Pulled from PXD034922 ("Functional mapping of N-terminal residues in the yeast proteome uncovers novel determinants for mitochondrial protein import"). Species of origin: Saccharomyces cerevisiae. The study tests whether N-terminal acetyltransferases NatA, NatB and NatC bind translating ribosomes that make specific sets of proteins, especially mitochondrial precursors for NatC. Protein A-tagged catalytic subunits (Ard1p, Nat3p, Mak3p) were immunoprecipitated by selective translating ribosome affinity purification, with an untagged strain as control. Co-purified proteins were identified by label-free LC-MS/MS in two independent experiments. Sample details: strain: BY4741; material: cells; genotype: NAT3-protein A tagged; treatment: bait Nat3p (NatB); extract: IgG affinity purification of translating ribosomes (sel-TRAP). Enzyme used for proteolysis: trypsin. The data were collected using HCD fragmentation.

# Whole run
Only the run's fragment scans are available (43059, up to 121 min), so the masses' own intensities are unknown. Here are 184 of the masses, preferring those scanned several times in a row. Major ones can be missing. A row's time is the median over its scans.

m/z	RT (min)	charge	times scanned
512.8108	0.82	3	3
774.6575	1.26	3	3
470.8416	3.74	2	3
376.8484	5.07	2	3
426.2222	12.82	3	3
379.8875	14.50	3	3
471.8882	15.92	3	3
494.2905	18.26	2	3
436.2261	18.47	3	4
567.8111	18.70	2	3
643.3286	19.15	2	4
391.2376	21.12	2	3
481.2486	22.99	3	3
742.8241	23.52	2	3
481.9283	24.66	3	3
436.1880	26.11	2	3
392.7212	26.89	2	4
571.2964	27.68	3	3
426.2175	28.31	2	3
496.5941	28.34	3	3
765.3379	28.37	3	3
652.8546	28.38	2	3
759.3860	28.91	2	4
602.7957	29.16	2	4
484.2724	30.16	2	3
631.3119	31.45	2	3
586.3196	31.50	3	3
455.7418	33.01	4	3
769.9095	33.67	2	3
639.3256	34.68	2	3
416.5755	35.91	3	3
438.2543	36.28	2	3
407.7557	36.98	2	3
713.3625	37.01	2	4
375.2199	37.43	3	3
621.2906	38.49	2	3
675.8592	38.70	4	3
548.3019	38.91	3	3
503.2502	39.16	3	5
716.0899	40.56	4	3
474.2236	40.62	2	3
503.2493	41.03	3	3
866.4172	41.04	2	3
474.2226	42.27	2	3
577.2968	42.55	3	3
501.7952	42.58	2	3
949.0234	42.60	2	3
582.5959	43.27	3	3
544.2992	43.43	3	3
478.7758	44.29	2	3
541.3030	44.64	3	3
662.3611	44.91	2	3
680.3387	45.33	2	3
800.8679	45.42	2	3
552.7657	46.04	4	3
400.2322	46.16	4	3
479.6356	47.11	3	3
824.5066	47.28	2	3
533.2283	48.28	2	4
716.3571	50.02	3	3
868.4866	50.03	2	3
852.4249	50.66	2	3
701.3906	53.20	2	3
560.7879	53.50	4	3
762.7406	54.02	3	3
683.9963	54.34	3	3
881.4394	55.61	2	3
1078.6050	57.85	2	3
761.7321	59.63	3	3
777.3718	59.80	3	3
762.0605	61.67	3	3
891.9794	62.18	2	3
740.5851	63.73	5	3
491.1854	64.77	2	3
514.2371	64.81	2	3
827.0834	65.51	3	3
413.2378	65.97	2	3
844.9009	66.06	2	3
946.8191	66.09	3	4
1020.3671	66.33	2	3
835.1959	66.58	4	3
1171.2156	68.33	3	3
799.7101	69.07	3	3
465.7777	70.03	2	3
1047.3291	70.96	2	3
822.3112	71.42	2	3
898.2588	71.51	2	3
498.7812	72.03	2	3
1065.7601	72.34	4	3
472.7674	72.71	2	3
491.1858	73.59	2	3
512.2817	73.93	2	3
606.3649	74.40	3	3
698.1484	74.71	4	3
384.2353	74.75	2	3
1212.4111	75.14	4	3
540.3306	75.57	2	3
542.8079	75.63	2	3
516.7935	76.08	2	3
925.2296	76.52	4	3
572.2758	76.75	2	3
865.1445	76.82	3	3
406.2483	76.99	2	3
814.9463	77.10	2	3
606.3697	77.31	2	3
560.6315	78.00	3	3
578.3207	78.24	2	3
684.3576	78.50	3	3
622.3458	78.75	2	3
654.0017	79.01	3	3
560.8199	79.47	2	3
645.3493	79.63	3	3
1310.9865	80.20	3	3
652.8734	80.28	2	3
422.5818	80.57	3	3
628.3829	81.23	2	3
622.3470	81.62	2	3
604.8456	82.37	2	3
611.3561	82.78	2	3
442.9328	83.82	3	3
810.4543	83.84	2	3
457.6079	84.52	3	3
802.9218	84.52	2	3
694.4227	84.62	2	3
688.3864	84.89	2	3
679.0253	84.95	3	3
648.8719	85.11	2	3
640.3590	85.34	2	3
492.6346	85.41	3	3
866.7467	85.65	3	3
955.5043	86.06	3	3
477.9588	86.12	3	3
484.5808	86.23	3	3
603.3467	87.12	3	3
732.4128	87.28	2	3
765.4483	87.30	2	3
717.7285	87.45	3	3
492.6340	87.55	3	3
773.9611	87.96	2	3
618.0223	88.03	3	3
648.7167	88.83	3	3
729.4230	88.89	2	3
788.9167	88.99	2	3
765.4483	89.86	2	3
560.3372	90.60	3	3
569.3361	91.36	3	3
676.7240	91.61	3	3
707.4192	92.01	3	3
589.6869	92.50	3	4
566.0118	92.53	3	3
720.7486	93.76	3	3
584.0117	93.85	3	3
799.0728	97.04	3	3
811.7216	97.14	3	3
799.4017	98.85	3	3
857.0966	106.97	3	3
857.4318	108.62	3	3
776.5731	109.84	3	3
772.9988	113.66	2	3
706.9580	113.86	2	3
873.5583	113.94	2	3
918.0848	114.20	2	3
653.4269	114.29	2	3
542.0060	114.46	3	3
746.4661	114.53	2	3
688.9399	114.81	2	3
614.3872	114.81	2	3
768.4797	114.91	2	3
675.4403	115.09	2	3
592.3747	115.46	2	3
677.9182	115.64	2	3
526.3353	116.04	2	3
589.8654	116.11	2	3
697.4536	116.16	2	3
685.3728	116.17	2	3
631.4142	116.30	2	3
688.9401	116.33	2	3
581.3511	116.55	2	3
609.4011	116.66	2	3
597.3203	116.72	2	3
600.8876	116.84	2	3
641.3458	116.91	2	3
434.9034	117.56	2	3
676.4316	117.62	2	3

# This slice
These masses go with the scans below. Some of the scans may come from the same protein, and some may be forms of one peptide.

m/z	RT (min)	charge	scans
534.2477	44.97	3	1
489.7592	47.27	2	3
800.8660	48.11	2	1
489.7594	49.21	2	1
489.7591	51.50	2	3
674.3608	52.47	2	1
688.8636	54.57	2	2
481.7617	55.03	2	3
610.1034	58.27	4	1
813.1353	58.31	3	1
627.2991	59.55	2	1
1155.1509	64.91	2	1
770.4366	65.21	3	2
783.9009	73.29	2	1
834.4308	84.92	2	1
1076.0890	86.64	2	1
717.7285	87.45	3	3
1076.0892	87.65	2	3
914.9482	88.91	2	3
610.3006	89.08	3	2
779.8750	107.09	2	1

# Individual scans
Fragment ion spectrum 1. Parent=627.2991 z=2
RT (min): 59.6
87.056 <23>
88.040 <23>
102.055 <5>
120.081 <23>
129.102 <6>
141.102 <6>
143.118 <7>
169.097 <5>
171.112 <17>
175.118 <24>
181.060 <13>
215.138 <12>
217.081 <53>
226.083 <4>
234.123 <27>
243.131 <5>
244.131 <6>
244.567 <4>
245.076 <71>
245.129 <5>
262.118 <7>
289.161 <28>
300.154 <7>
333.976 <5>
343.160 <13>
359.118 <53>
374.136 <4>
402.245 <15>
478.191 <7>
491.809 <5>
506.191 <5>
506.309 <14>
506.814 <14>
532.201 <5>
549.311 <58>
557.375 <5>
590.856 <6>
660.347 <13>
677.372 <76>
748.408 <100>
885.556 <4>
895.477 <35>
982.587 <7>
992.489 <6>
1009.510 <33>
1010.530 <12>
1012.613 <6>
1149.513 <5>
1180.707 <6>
Peptide candidates:
1) DENFAQFLNR - very strong, 99%
Fragment assignments: 87.056 Imm-N | 88.040 a1 | 102.055 Imm-E | 120.081 Imm-F | 175.118 y1 | 217.081 a2 | 234.123 int(NF-CO) | 245.076 b2 | 262.118 int(NF) | 289.161 y2 | 359.118 b3 | 402.245 y3 | 478.191 a4 | 506.191 b4 | 549.311 y4 | 660.347 y5-NH3 | 677.372 y5 | 748.408 y6 | 895.477 y7 | 992.489 y8-NH3 | 1009.510 y8

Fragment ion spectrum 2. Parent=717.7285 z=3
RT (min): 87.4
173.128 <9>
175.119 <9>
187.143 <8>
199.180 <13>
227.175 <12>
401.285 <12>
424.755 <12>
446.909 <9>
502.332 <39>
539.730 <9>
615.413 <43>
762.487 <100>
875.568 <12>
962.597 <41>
Peptide candidates:
1) ILEYANLNEESIFLTLIR - strong, 90%
Fragment assignments: 175.119 y1 | 199.180 a2 | 227.175 b2 | 401.285 y3 | 502.332 y4 | 615.413 y5 | 762.487 y6 | 875.568 y7 | 962.597 y8

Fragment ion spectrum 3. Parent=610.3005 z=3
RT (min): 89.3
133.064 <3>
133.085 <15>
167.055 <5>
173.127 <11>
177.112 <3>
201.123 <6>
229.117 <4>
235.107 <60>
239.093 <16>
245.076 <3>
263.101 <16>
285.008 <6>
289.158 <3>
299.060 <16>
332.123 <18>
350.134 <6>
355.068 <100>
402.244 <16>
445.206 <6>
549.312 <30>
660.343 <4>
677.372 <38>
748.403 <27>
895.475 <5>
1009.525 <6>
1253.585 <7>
Relative to scan 1, this peptide measures about 575.30 Da heavier. Shared peaks include that scan's y2, y3, y4, y5, y6, y7 and y8.
Peptide candidates:
1) DFSILDENFAQFLNR - very strong, 99%
Fragment assignments: 173.127 int(SI-CO) | 201.123 int(SI) | 229.117 int(LD) | 235.107 a2 | 245.076 int(DE) | 263.101 b2 | 289.158 y2 | 332.123 b3-H2O | 350.134 b3 | 402.244 y3 | 445.206 b4-H2O | 549.312 y4 | 660.343 y5-NH3 | 677.372 y5 | 748.403 y6 | 895.475 y7 | 1009.525 y8 | 1253.585 y10

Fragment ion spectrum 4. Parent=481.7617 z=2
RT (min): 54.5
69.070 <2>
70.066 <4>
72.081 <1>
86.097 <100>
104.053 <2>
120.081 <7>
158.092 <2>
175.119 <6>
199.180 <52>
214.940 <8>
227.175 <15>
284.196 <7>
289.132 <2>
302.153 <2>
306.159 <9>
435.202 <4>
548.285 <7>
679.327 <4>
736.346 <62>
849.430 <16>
Peptide candidates:
1) ILGMLEMR - very strong, 99%
Fragment assignments: 86.097 Imm-L/I | 104.053 Imm-M | 158.092 y1-NH3 | 175.119 y1 | 199.180 a2 | 227.175 b2 | 284.196 b3 | 289.132 y2-NH3 | 302.153 int(LGM) | 306.159 y2 | 435.202 y3 | 548.285 y4 | 679.327 y5 | 736.346 y6 | 849.430 y7

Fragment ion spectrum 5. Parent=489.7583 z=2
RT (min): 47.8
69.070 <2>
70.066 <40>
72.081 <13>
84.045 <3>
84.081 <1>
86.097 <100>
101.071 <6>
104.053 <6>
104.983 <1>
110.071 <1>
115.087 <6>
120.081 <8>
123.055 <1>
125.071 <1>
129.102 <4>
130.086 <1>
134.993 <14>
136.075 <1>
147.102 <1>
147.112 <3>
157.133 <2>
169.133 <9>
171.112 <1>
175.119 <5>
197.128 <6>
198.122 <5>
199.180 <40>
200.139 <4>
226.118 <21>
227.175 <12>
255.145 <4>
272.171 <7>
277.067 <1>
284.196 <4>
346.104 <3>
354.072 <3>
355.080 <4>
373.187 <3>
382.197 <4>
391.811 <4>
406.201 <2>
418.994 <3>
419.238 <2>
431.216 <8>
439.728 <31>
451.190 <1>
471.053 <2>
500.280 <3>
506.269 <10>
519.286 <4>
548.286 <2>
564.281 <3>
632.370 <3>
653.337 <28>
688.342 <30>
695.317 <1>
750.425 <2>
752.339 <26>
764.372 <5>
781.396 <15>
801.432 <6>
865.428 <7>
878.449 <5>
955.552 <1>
Against scan 4, the neutral mass is about 15.99 Da heavier. Recurring here: that scan's b2, b3 and y1. Shifted by that mass: scan 4's y3 to 451.190, y4 to 564.281, y5 to 695.317, y6 to 752.339, y7 to 865.428.
Peptide candidates:
1) ILGMLEM(ox)R - strong, 90%
2) ILGM(ox)LEMR - very weak, 5%
Positional isomers that this scan does not fully resolve.
Fragment assignments, assuming the first: 84.045 Imm-E-H2O | 86.097 Imm-L/I | 104.053 Imm-M | 175.119 y1 | 199.180 a2 | 227.175 b2 | 284.196 b3 | 451.190 y3 | 500.280 y4-CH4SO | 564.281 y4 | 688.342 y6-CH4SO | 695.317 y5 | 752.339 y6 | 801.432 y7-CH4SO | 865.428 y7

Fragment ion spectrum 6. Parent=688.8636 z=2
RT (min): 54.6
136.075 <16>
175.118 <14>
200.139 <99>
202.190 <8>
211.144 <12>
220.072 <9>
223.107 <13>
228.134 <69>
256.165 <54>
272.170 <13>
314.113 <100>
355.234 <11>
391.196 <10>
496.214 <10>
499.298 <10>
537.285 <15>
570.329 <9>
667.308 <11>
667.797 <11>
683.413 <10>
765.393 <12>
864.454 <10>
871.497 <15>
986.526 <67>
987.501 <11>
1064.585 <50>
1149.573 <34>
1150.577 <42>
Peptide candidates:
1) NLYDTSLANLPR - very strong, 99%
Fragment assignments: 136.075 Imm-Y | 175.118 y1 | 200.139 a2 | 211.144 int(LP) | 228.134 b2 | 272.170 y2 | 391.196 b3 | 499.298 y4 | 570.329 y5 | 683.413 y6 | 871.497 y8 | 986.526 y9 | 1149.573 y10 | 1150.577 y10 isotope

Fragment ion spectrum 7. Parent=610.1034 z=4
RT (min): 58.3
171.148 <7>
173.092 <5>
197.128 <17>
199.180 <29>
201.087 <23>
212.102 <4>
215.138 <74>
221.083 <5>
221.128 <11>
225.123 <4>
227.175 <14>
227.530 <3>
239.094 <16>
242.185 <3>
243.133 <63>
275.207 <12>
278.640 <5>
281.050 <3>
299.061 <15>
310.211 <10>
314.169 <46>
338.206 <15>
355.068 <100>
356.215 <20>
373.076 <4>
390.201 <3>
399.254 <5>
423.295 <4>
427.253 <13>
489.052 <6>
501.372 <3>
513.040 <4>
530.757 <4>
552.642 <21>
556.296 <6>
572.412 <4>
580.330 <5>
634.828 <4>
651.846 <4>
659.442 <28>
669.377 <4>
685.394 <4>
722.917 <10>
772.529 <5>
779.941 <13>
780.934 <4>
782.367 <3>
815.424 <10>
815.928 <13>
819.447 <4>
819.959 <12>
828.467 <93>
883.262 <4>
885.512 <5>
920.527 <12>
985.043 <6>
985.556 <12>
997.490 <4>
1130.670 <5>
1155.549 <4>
Peptide candidates:
1) ELIIEALPNGEKTEQISALLKK - very strong, 99%
Fragment assignments: 173.092 int(EA-CO) | 199.180 int(LI-CO) | 201.087 int(EA) | 212.102 int(PN) | 215.138 a2 | 225.123 b2-H2O | 227.175 int(LI) | 242.185 int(LK) | 243.133 b2 | 275.207 y2 | 314.169 int(IEA) | 338.206 b3-H2O | 356.215 b3 | 427.253 int(IIEA) | 501.372 y4 | 552.642 y15+++ | 572.412 y5 | 580.330 b5-H2O | 659.442 y6 | 669.377 b6 | 685.394 y12-H2O++ | 722.917 y13++ | 772.529 y7 | 779.941 y14++ | 819.959 y15-NH3++ | 828.467 y15++ | 920.527 y17++ | 985.043 y18++ | 1130.670 y10

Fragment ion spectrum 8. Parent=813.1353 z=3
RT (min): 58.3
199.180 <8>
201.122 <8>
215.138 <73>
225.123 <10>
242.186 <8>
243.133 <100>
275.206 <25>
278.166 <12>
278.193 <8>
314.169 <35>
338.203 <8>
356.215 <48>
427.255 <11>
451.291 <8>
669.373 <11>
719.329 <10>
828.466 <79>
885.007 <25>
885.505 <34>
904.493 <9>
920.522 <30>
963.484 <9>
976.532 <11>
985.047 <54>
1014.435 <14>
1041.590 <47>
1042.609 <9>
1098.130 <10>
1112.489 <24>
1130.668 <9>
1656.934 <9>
The same neutral mass as scan 7, in a different charge state and at about the same time. Shared peaks include scan 7's b2, b3, b6, y2, y10, y15++, y17++ and y18++.
Peptide candidates:
1) ELIIEALPNGEKTEQISALLKK - strong, 90%
Fragment assignments: 201.122 int(IS) | 215.138 a2 | 225.123 b2-H2O | 242.186 int(LK) | 243.133 b2 | 275.206 y2 | 278.193 y5-NH3++ | 314.169 int(IEA) | 338.203 b3-H2O | 356.215 b3 | 427.255 int(IIEA) | 451.291 b4-H2O | 669.373 b6 | 828.466 y15++ | 885.007 y16++ | 885.505 y16++ isotope | 920.522 y17++ | 976.532 b9-NH3 | 985.047 y18++ | 1041.590 y19++ | 1098.130 y20++ | 1130.668 y10

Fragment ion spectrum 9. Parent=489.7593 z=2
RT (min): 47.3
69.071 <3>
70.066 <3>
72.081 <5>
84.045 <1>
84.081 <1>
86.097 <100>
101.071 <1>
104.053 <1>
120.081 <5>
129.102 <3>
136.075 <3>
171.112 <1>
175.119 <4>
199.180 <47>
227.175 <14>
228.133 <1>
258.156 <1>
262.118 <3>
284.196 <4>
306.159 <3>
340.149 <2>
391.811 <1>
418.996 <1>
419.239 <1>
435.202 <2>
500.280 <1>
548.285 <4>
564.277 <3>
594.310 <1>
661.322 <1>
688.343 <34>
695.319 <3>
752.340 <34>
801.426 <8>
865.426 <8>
Same precursor as scan 5. A modification may sit on another residue here, which would move the fragments between the two sites. Shared peaks include that scan's b2, b3, y1, y5, y6 and y7.
Peptide candidates:
1) ILGM(ox)LEMR - very strong, 99%
Fragment assignments: 84.045 Imm-E-H2O | 86.097 Imm-L/I | 104.053 Imm-M | 171.112 int(LG) | 175.119 y1 | 199.180 a2 | 227.175 b2 | 284.196 b3 | 306.159 y2 | 435.202 y3 | 548.285 y4 | 688.343 y6-CH4SO | 695.319 y5 | 752.340 y6 | 801.426 y7-CH4SO | 865.426 y7

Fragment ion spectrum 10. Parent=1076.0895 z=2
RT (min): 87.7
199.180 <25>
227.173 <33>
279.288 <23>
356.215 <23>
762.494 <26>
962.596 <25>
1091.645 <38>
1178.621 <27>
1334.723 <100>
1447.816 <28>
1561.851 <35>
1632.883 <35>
The same neutral mass as scan 2, at another charge and at about the same time. The peaks in common include scan 2's b2, y6 and y8.
Peptide candidates:
1) ILEYANLNEESIFLTLIR - very strong, 99%
Fragment assignments: 199.180 a2 | 227.173 b2 | 356.215 b3 | 762.494 y6 | 962.596 y8 | 1091.645 y9 | 1334.723 y11 | 1447.816 y12 | 1561.851 y13 | 1632.883 y14

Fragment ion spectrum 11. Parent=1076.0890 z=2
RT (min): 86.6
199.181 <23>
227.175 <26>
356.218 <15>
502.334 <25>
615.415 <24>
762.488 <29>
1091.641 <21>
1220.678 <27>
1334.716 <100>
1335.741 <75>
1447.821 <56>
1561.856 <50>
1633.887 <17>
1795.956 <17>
Same neutral mass as scan 2, at another charge. The peaks in common include scan 2's b2, y4, y5 and y6.
Peptide candidates:
1) ILEYANLNEESIFLTLIR - very strong, 99%
Fragment assignments: 199.181 a2 | 227.175 b2 | 356.218 b3 | 502.334 y4 | 615.415 y5 | 762.488 y6 | 1091.641 y9 | 1220.678 y10 | 1334.716 y11 | 1447.821 y12 | 1561.856 y13 | 1795.956 y15

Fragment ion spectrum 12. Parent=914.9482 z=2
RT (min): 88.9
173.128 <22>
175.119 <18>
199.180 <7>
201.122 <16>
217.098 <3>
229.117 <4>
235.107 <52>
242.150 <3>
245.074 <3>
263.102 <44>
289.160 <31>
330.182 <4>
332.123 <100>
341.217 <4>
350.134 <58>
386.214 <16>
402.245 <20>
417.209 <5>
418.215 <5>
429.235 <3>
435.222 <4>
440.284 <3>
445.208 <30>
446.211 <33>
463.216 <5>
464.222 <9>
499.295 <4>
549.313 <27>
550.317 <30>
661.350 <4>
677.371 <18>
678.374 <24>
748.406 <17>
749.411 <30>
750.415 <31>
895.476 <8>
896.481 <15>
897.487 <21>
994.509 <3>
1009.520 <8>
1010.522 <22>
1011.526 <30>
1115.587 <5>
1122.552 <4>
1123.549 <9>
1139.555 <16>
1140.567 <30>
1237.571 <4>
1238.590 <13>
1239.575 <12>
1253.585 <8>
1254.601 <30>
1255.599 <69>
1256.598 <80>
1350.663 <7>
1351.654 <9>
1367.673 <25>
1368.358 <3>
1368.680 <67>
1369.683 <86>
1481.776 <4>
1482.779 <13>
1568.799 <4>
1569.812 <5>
The same neutral mass as scan 3, in a different charge state and at about the same time. The peaks in common include that scan's y2, y3, y4, y5, y6, y7, y8 and y10.
Peptide candidates:
1) DFSILDENFAQFLNR - very strong, 99%
Fragment assignments: 175.119 y1 | 235.107 a2 | 263.102 b2 | 289.160 y2 | 332.123 b3-H2O | 350.134 b3 | 402.245 y3 | 429.235 int(SILD) | 435.222 a4 | 445.208 b4-H2O | 463.216 b4 | 549.313 y4 | 677.371 y5 | 748.406 y6 | 895.476 y7 | 1009.520 y8 | 1253.585 y10

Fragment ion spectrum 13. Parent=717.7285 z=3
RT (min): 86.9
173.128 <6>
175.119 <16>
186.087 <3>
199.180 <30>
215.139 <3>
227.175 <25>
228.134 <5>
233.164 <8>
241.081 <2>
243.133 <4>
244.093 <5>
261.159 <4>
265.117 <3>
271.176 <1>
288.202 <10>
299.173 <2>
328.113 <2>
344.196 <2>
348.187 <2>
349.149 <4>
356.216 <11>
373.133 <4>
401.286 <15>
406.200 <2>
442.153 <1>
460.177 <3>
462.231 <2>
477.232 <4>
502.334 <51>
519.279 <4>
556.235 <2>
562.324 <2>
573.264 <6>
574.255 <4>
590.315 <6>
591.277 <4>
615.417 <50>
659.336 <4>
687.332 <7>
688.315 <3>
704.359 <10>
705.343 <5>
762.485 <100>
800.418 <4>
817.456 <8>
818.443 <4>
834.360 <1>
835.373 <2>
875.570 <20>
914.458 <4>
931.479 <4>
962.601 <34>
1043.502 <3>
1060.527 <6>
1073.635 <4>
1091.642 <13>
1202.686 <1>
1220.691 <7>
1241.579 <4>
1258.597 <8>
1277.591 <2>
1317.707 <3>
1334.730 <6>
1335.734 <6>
The same precursor as scan 2. Recurring here: scan 2's b2, y1, y3, y4, y5, y6, y7 and y8.
Peptide candidates:
1) ILEYANLNEESIFLTLIR - very strong, 99%
Fragment assignments: 175.119 y1 | 186.087 int(AN) | 199.180 a2 | 215.139 int(LT) | 227.175 b2 | 228.134 int(NL) | 233.164 int(IF-CO) | 243.133 int(LE) | 244.093 int(NE) | 261.159 int(IF) | 271.176 y2-NH3 | 288.202 y2 | 299.173 int(ANL) | 349.149 int(YAN) | 356.216 b3 | 373.133 int(NEE) | 401.286 y3 | 462.231 int(YANL) | 477.232 int(LEYA) | 502.334 y4 | 519.279 b4 | 562.324 a5 | 590.315 b5 | 615.417 y5 | 687.332 b6-NH3 | 704.359 b6 | 762.485 y6 | 800.418 b7-NH3 | 875.570 y7 | 914.458 b8-NH3 | 931.479 b8 | 962.601 y8 | 1043.502 b9-NH3 | 1060.527 b9 | 1073.635 y9-H2O | 1091.642 y9 | 1220.691 y10 | 1258.597 b11-H2O | 1317.707 y11-NH3 | 1334.730 y11 | 1335.734 y11 isotope

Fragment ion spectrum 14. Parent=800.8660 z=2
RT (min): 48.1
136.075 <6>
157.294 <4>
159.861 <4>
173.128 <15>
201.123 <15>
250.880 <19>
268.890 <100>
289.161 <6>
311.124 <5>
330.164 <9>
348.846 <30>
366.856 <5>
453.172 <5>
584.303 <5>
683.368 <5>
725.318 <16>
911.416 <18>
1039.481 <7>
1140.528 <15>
Peptide candidates:
1) SLEMTQSVSFSDNR - very strong, 99%
Fragment assignments: 173.128 a2 | 201.123 b2 | 289.161 y2 | 330.164 b3 | 725.318 y6 | 911.416 y8 | 1039.481 y9 | 1140.528 y10

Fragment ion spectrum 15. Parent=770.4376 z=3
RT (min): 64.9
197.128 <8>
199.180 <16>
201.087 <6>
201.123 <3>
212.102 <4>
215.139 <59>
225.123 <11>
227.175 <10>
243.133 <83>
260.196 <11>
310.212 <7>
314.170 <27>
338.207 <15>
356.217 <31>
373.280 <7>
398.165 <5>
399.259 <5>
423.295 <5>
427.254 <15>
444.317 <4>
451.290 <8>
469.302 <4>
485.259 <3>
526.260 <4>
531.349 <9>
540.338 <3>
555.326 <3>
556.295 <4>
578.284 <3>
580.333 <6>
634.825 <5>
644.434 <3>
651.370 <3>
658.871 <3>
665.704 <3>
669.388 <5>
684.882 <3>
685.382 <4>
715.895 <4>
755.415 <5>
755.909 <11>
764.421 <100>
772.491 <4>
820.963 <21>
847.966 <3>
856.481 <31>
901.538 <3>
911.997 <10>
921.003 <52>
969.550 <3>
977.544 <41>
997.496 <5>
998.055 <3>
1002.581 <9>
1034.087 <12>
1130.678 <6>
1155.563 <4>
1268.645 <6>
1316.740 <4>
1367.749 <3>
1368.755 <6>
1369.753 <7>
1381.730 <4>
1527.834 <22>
Against scan 8, the neutral mass is about 128.09 Da lighter. Recurring here: that scan's b2 and b3. Shifted by that mass, divided by the ion's charge: that scan's y10 to 1002.581 (y9 here), y15++ to 764.421 (y14++ here), y16++ to 820.963 (y15++ here), y17++ to 856.481 (y16++ here), y18++ to 921.003 (y17++ here).
Peptide candidates:
1) ELIIEALPNGEKTEQISALLK - very strong, 99%
Fragment assignments: 199.180 int(LI-CO) | 201.087 int(EA) | 201.123 int(IS) | 212.102 int(PN) | 215.139 a2 | 225.123 b2-H2O | 227.175 int(LI) | 243.133 b2 | 260.196 y2 | 314.170 int(IEA) | 338.207 b3-H2O | 356.217 b3 | 373.280 y3 | 398.165 int(PNGE) | 427.254 int(IIEA) | 444.317 y4 | 451.290 b4-H2O | 469.302 b4 | 526.260 int(PNGEK) | 531.349 y5 | 580.333 b5-H2O | 644.434 y6 | 651.370 b6-H2O | 658.871 y12++ | 715.895 y13++ | 755.415 y14-H2O++ | 755.909 y14-NH3++ | 764.421 y14++ | 772.491 y7 | 820.963 y15++ | 847.966 y16-NH3++ | 856.481 y16++ | 901.538 y8 | 911.997 y17-H2O++ | 921.003 y17++ | 977.544 y18++ | 1002.581 y9 | 1034.087 y19++ | 1130.678 y10 | 1316.740 y12 | 1527.834 y14

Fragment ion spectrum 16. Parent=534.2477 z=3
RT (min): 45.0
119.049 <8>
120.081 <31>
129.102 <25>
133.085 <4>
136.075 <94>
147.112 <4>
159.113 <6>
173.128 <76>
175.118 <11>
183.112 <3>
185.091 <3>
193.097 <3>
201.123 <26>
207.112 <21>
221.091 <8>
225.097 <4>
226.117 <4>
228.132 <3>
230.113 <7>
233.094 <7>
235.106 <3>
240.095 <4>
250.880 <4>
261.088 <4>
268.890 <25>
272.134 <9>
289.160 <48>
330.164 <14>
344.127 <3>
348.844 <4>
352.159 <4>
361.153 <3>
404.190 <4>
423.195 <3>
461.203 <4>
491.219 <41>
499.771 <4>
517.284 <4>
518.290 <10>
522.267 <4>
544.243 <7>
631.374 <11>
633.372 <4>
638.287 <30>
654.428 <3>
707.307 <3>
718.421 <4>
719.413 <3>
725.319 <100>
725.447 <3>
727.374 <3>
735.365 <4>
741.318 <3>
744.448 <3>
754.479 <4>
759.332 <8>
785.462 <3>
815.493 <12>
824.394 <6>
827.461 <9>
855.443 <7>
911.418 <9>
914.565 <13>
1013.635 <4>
Same neutral mass as scan 14, in a different charge state, but 3 min earlier. Recurring here: scan 14's b2, b3, y2, y6 and y8.
Peptide candidates:
1) SLEMTQSVSFSDNR - very strong, 99%
Fragment assignments: 120.081 Imm-F | 173.128 a2 | 175.118 y1 | 183.112 b2-H2O | 201.123 b2 | 207.112 int(SF-CO) | 230.113 int(TQ) | 233.094 int(MT) | 235.106 int(SF) | 261.088 int(EM) | 272.134 y2-NH3 | 289.160 y2 | 330.164 b3 | 361.153 int(MTQ) | 404.190 y3 | 461.203 b4 | 491.219 y4 | 544.243 b5-H2O | 638.287 y5 | 707.307 y6-H2O | 725.319 y6 | 759.332 b7-H2O | 824.394 y7 | 911.418 y8

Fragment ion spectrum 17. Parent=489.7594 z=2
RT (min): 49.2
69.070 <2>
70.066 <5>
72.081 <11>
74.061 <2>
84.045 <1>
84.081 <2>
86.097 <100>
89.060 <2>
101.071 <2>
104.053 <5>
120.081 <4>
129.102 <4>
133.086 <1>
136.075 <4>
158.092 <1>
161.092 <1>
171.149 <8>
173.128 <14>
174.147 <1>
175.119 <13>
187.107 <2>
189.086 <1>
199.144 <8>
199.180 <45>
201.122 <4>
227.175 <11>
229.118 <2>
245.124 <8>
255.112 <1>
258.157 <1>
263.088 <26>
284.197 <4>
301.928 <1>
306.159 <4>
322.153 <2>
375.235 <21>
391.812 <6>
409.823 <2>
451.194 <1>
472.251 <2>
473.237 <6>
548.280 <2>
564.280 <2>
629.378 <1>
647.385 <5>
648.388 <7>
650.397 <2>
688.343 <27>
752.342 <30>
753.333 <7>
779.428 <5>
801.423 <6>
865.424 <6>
Same precursor as scan 9, but 2 min later. A modification may sit on another residue here, which would move the fragments between the two sites. Recurring here: scan 9's b2, b3, y1, y6 and y7.
Peptide candidates:
1) ILGMLEM(ox)R - strong, 90%
2) ILGM(ox)LEMR - very weak, 5%
Positional isomers that this scan does not fully resolve.
Fragment assignments, assuming the first: 84.045 Imm-E-H2O | 86.097 Imm-L/I | 104.053 Imm-M | 158.092 y1-NH3 | 175.119 y1 | 199.180 a2 | 227.175 b2 | 258.157 y2-CH4SO | 284.197 b3 | 322.153 y2 | 451.194 y3 | 564.280 y4 | 688.343 y6-CH4SO | 752.342 y6 | 801.423 y7-CH4SO | 865.424 y7

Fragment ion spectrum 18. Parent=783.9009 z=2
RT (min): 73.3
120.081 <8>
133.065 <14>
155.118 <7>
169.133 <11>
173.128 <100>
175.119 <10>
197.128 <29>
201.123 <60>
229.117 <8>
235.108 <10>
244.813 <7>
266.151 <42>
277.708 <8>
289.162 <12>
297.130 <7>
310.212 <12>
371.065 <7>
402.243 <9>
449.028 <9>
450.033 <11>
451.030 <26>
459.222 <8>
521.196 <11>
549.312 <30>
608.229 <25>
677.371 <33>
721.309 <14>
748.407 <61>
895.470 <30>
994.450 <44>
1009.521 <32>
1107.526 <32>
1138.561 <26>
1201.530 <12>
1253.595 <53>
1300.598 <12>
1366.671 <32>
Compared with scan 3, the neutral mass is about 262.09 Da lighter. The peaks in common include scan 3's y2, y3, y4, y5, y6, y7, y8 and y10.
Peptide candidates:
1) SILDENFAQFLNR - very strong, 99%
Fragment assignments: 120.081 Imm-F | 173.128 a2 | 175.119 y1 | 201.123 b2 | 229.117 int(LD) | 289.162 y2 | 402.243 y3 | 549.312 y4 | 677.371 y5 | 748.407 y6 | 895.470 y7 | 1009.521 y8 | 1138.561 y9 | 1253.595 y10 | 1366.671 y11

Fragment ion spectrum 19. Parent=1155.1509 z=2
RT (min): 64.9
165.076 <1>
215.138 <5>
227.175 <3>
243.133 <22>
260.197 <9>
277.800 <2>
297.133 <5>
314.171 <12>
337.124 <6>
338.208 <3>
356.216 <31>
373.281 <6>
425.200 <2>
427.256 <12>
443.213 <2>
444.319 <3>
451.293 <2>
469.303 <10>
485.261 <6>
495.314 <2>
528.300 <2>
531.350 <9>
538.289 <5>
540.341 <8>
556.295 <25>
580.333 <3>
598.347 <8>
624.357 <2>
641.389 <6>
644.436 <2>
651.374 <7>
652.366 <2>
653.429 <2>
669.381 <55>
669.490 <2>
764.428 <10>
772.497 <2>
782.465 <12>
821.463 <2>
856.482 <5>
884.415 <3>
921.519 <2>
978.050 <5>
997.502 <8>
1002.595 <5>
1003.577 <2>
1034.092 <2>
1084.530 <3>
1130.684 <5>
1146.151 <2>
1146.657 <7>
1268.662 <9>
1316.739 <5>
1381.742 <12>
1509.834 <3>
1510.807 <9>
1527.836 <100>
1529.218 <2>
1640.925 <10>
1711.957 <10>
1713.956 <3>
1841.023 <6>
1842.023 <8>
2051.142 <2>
Same neutral mass as scan 15, at another charge and at about the same time. Shared peaks include that scan's y7, y9, y10, y12, y14, y14++, y16++ and y19++.
Peptide candidates:
1) ELIIEALPNGEKTEQISALLK - very strong, 99%
Fragment assignments: 215.138 a2 | 227.175 int(LI) | 243.133 b2 | 260.197 y2 | 314.171 int(IEA) | 338.208 b3-H2O | 356.216 b3 | 373.281 y3 | 427.256 int(IIEA) | 444.319 y4 | 451.293 b4-H2O | 469.303 b4 | 531.350 y5 | 580.333 b5-H2O | 598.347 b5 | 641.389 a6 | 644.436 y6 | 651.374 b6-H2O | 669.381 b6 | 764.428 y14++ | 772.497 y7 | 782.465 b7 | 856.482 y16++ | 1002.595 y9 | 1034.092 y19++ | 1130.684 y10 | 1146.151 parent-H2O++ | 1316.739 y12 | 1509.834 y14-H2O | 1510.807 y14-NH3 | 1527.836 y14 | 1640.925 y15 | 1711.957 y16 | 1841.023 y17 | 1842.023 y17 isotope

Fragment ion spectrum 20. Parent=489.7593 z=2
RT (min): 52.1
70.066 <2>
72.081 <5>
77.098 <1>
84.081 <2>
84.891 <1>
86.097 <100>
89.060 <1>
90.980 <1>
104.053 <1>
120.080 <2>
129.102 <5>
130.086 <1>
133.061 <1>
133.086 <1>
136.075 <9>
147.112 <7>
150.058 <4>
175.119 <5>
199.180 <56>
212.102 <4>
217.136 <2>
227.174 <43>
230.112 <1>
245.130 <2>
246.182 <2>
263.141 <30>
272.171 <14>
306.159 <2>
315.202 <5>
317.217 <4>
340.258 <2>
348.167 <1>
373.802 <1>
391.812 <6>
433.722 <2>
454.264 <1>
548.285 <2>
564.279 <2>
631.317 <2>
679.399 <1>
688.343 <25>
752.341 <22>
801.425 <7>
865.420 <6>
Same precursor as scan 9, but 5 min later. The peaks in common include that scan's b2, y1, y2, y4, y6 and y7.
Peptide candidates:
1) ILGM(ox)LEMR - strong, 95%
Fragment assignments: 86.097 Imm-L/I | 104.053 Imm-M | 175.119 y1 | 199.180 a2 | 227.174 b2 | 306.159 y2 | 348.167 y5++ | 548.285 y4 | 631.317 y5-CH4SO | 688.343 y6-CH4SO | 752.341 y6 | 801.425 y7-CH4SO | 865.420 y7

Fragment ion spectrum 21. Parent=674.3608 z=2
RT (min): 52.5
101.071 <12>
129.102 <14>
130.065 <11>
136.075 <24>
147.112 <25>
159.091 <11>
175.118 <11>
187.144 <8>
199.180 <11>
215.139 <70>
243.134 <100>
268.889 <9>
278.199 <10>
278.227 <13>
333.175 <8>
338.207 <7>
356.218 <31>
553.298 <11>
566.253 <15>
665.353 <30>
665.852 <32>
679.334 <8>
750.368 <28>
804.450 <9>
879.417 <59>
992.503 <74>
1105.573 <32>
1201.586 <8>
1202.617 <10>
Against scan 19, this peptide measures about 961.58 Da lighter. The peaks in common include that scan's b2 and b3. Moved by the same mass, divided by the ion's charge: scan 19's y14 to 566.253 (y5 here), y15 to 679.334 (y6 here), y16 to 750.368 (y7 here), y19++ to 553.298 (y10++ here).
Peptide candidates:
1) ELIIEALPNGEK with a sodium ion in place of a proton (+21.982 Da); the site is not settled - strong, 90%
Fragment assignments: 129.102 y1-H2O | 147.112 y1 | 215.139 a2 | 243.134 b2 | 338.207 b3-H2O | 356.218 b3 | 553.298 y10++ | 566.253 y5 | 665.353 parent-H2O++ | 665.852 parent-NH3++ | 679.334 y6 | 750.368 y7 | 879.417 y8 | 992.503 y9 | 1105.573 y10 | 1201.586 b11

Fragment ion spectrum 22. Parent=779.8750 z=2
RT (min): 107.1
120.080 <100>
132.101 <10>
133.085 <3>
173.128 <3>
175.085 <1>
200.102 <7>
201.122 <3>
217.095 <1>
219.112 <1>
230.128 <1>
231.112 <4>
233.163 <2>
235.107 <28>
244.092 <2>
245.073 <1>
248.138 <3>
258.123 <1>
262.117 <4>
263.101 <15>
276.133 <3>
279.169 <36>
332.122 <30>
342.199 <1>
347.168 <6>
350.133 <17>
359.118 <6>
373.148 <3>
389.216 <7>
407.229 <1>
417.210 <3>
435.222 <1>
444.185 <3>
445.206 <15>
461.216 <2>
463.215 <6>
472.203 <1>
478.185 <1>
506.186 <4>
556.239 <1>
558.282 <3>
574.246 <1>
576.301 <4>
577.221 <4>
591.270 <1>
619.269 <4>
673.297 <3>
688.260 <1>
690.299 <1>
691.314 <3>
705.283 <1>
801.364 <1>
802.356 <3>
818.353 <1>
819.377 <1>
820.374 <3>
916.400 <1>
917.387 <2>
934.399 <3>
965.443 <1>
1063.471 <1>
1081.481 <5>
Against scan 3, the neutral mass is about 270.14 Da lighter. The peaks in common include that scan's b2 and b3. Moved by the same mass: that scan's y3 to 132.101 (y1 here), y4 to 279.169 (y2 here), y5 to 407.229 (y3 here).
Peptide candidates:
1) DFSILDENFAQFL - very strong, 99%
Fragment assignments: 120.080 Imm-F | 132.101 y1 | 173.128 int(SI-CO) | 200.102 int(AQ) | 201.122 int(SI) | 219.112 int(FA) | 235.107 a2 | 244.092 int(EN) | 248.138 int(QF-CO) | 262.117 int(NF) | 263.101 b2 | 276.133 int(QF) | 279.169 y2 | 332.122 b3-H2O | 342.199 int(ILD) | 347.168 int(FAQ) | 350.133 b3 | 359.118 int(DEN) | 389.216 y3-H2O | 407.229 y3 | 435.222 a4 | 445.206 b4-H2O | 461.216 int(NFAQ) | 463.215 b4 | 472.203 int(LDEN) | 506.186 int(DENF) | 576.301 b5 | 802.356 b7-H2O | 820.374 b7 | 916.400 b8-H2O | 917.387 b8-NH3 | 965.443 y8-H2O | 1063.471 b9-H2O | 1081.481 b9

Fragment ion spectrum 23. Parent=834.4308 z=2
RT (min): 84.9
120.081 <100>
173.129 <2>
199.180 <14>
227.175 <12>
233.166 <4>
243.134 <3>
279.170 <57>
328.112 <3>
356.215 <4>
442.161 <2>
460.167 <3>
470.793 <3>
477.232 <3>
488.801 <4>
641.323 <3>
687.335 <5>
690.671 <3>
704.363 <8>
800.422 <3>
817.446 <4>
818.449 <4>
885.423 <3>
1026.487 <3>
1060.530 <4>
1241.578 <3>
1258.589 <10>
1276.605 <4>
Compared with scan 11, the neutral mass is about 483.32 Da lighter. Shared peaks include that scan's b2 and b3. Shifted by that mass: scan 11's y6 to 279.170 (y2 here).
Peptide candidates:
1) ILEYANLNEESIFL - very strong, 99%
Fragment assignments: 120.081 Imm-F | 199.180 a2 | 227.175 b2 | 243.134 int(LE) | 279.170 y2 | 356.215 b3 | 460.167 int(NEES) | 477.232 int(LEYA) | 687.335 b6-NH3 | 704.363 b6 | 800.422 b7-NH3 | 817.446 b7 | 818.449 b7 isotope | 1060.530 b9 | 1258.589 b11-H2O | 1276.605 b11

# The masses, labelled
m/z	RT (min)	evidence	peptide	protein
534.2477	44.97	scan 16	SLEMTQSVSFSDNR	MDM20
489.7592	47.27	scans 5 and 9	ILGM(ox)LEMR	MDM20
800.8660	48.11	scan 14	SLEMTQSVSFSDNR	MDM20
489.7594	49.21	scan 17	ILGMLEM(ox)R (site uncertain)	MDM20
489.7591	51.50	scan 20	ILGM(ox)LEMR	MDM20
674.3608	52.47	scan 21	ELIIEALPNGEK, carrying a sodium ion in place of a proton (+21.982 Da) at an undetermined site	MDM20
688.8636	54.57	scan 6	NLYDTSLANLPR	MDM20
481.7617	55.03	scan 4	ILGMLEMR	MDM20
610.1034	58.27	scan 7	ELIIEALPNGEKTEQISALLKK	MDM20
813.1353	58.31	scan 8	ELIIEALPNGEKTEQISALLKK	MDM20
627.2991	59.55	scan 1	DENFAQFLNR	MDM20
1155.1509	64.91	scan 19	ELIIEALPNGEKTEQISALLK	MDM20
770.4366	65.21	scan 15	ELIIEALPNGEKTEQISALLK	MDM20
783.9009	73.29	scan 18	SILDENFAQFLNR	MDM20
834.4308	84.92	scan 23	ILEYANLNEESIFL	MDM20
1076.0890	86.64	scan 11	ILEYANLNEESIFLTLIR	MDM20
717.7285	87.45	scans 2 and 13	ILEYANLNEESIFLTLIR	MDM20
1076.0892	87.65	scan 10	ILEYANLNEESIFLTLIR	MDM20
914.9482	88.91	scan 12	DFSILDENFAQFLNR	MDM20
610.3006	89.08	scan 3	DFSILDENFAQFLNR	MDM20
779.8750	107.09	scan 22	DFSILDENFAQFL	MDM20

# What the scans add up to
- Scans 1, 2, 3, 4, 5, 6, 7, 8, 9, 10, 11, 12, 13, 14, 15, 16, 17, 18, 19, 20, 21, 22 and 23: 12 peptides of N-terminal acetyltransferase B complex subunit MDM20 (MDM20, Q12387). These scans cover residues 504-515, 529-536, 576-604 and 607-646 of its 796 residues.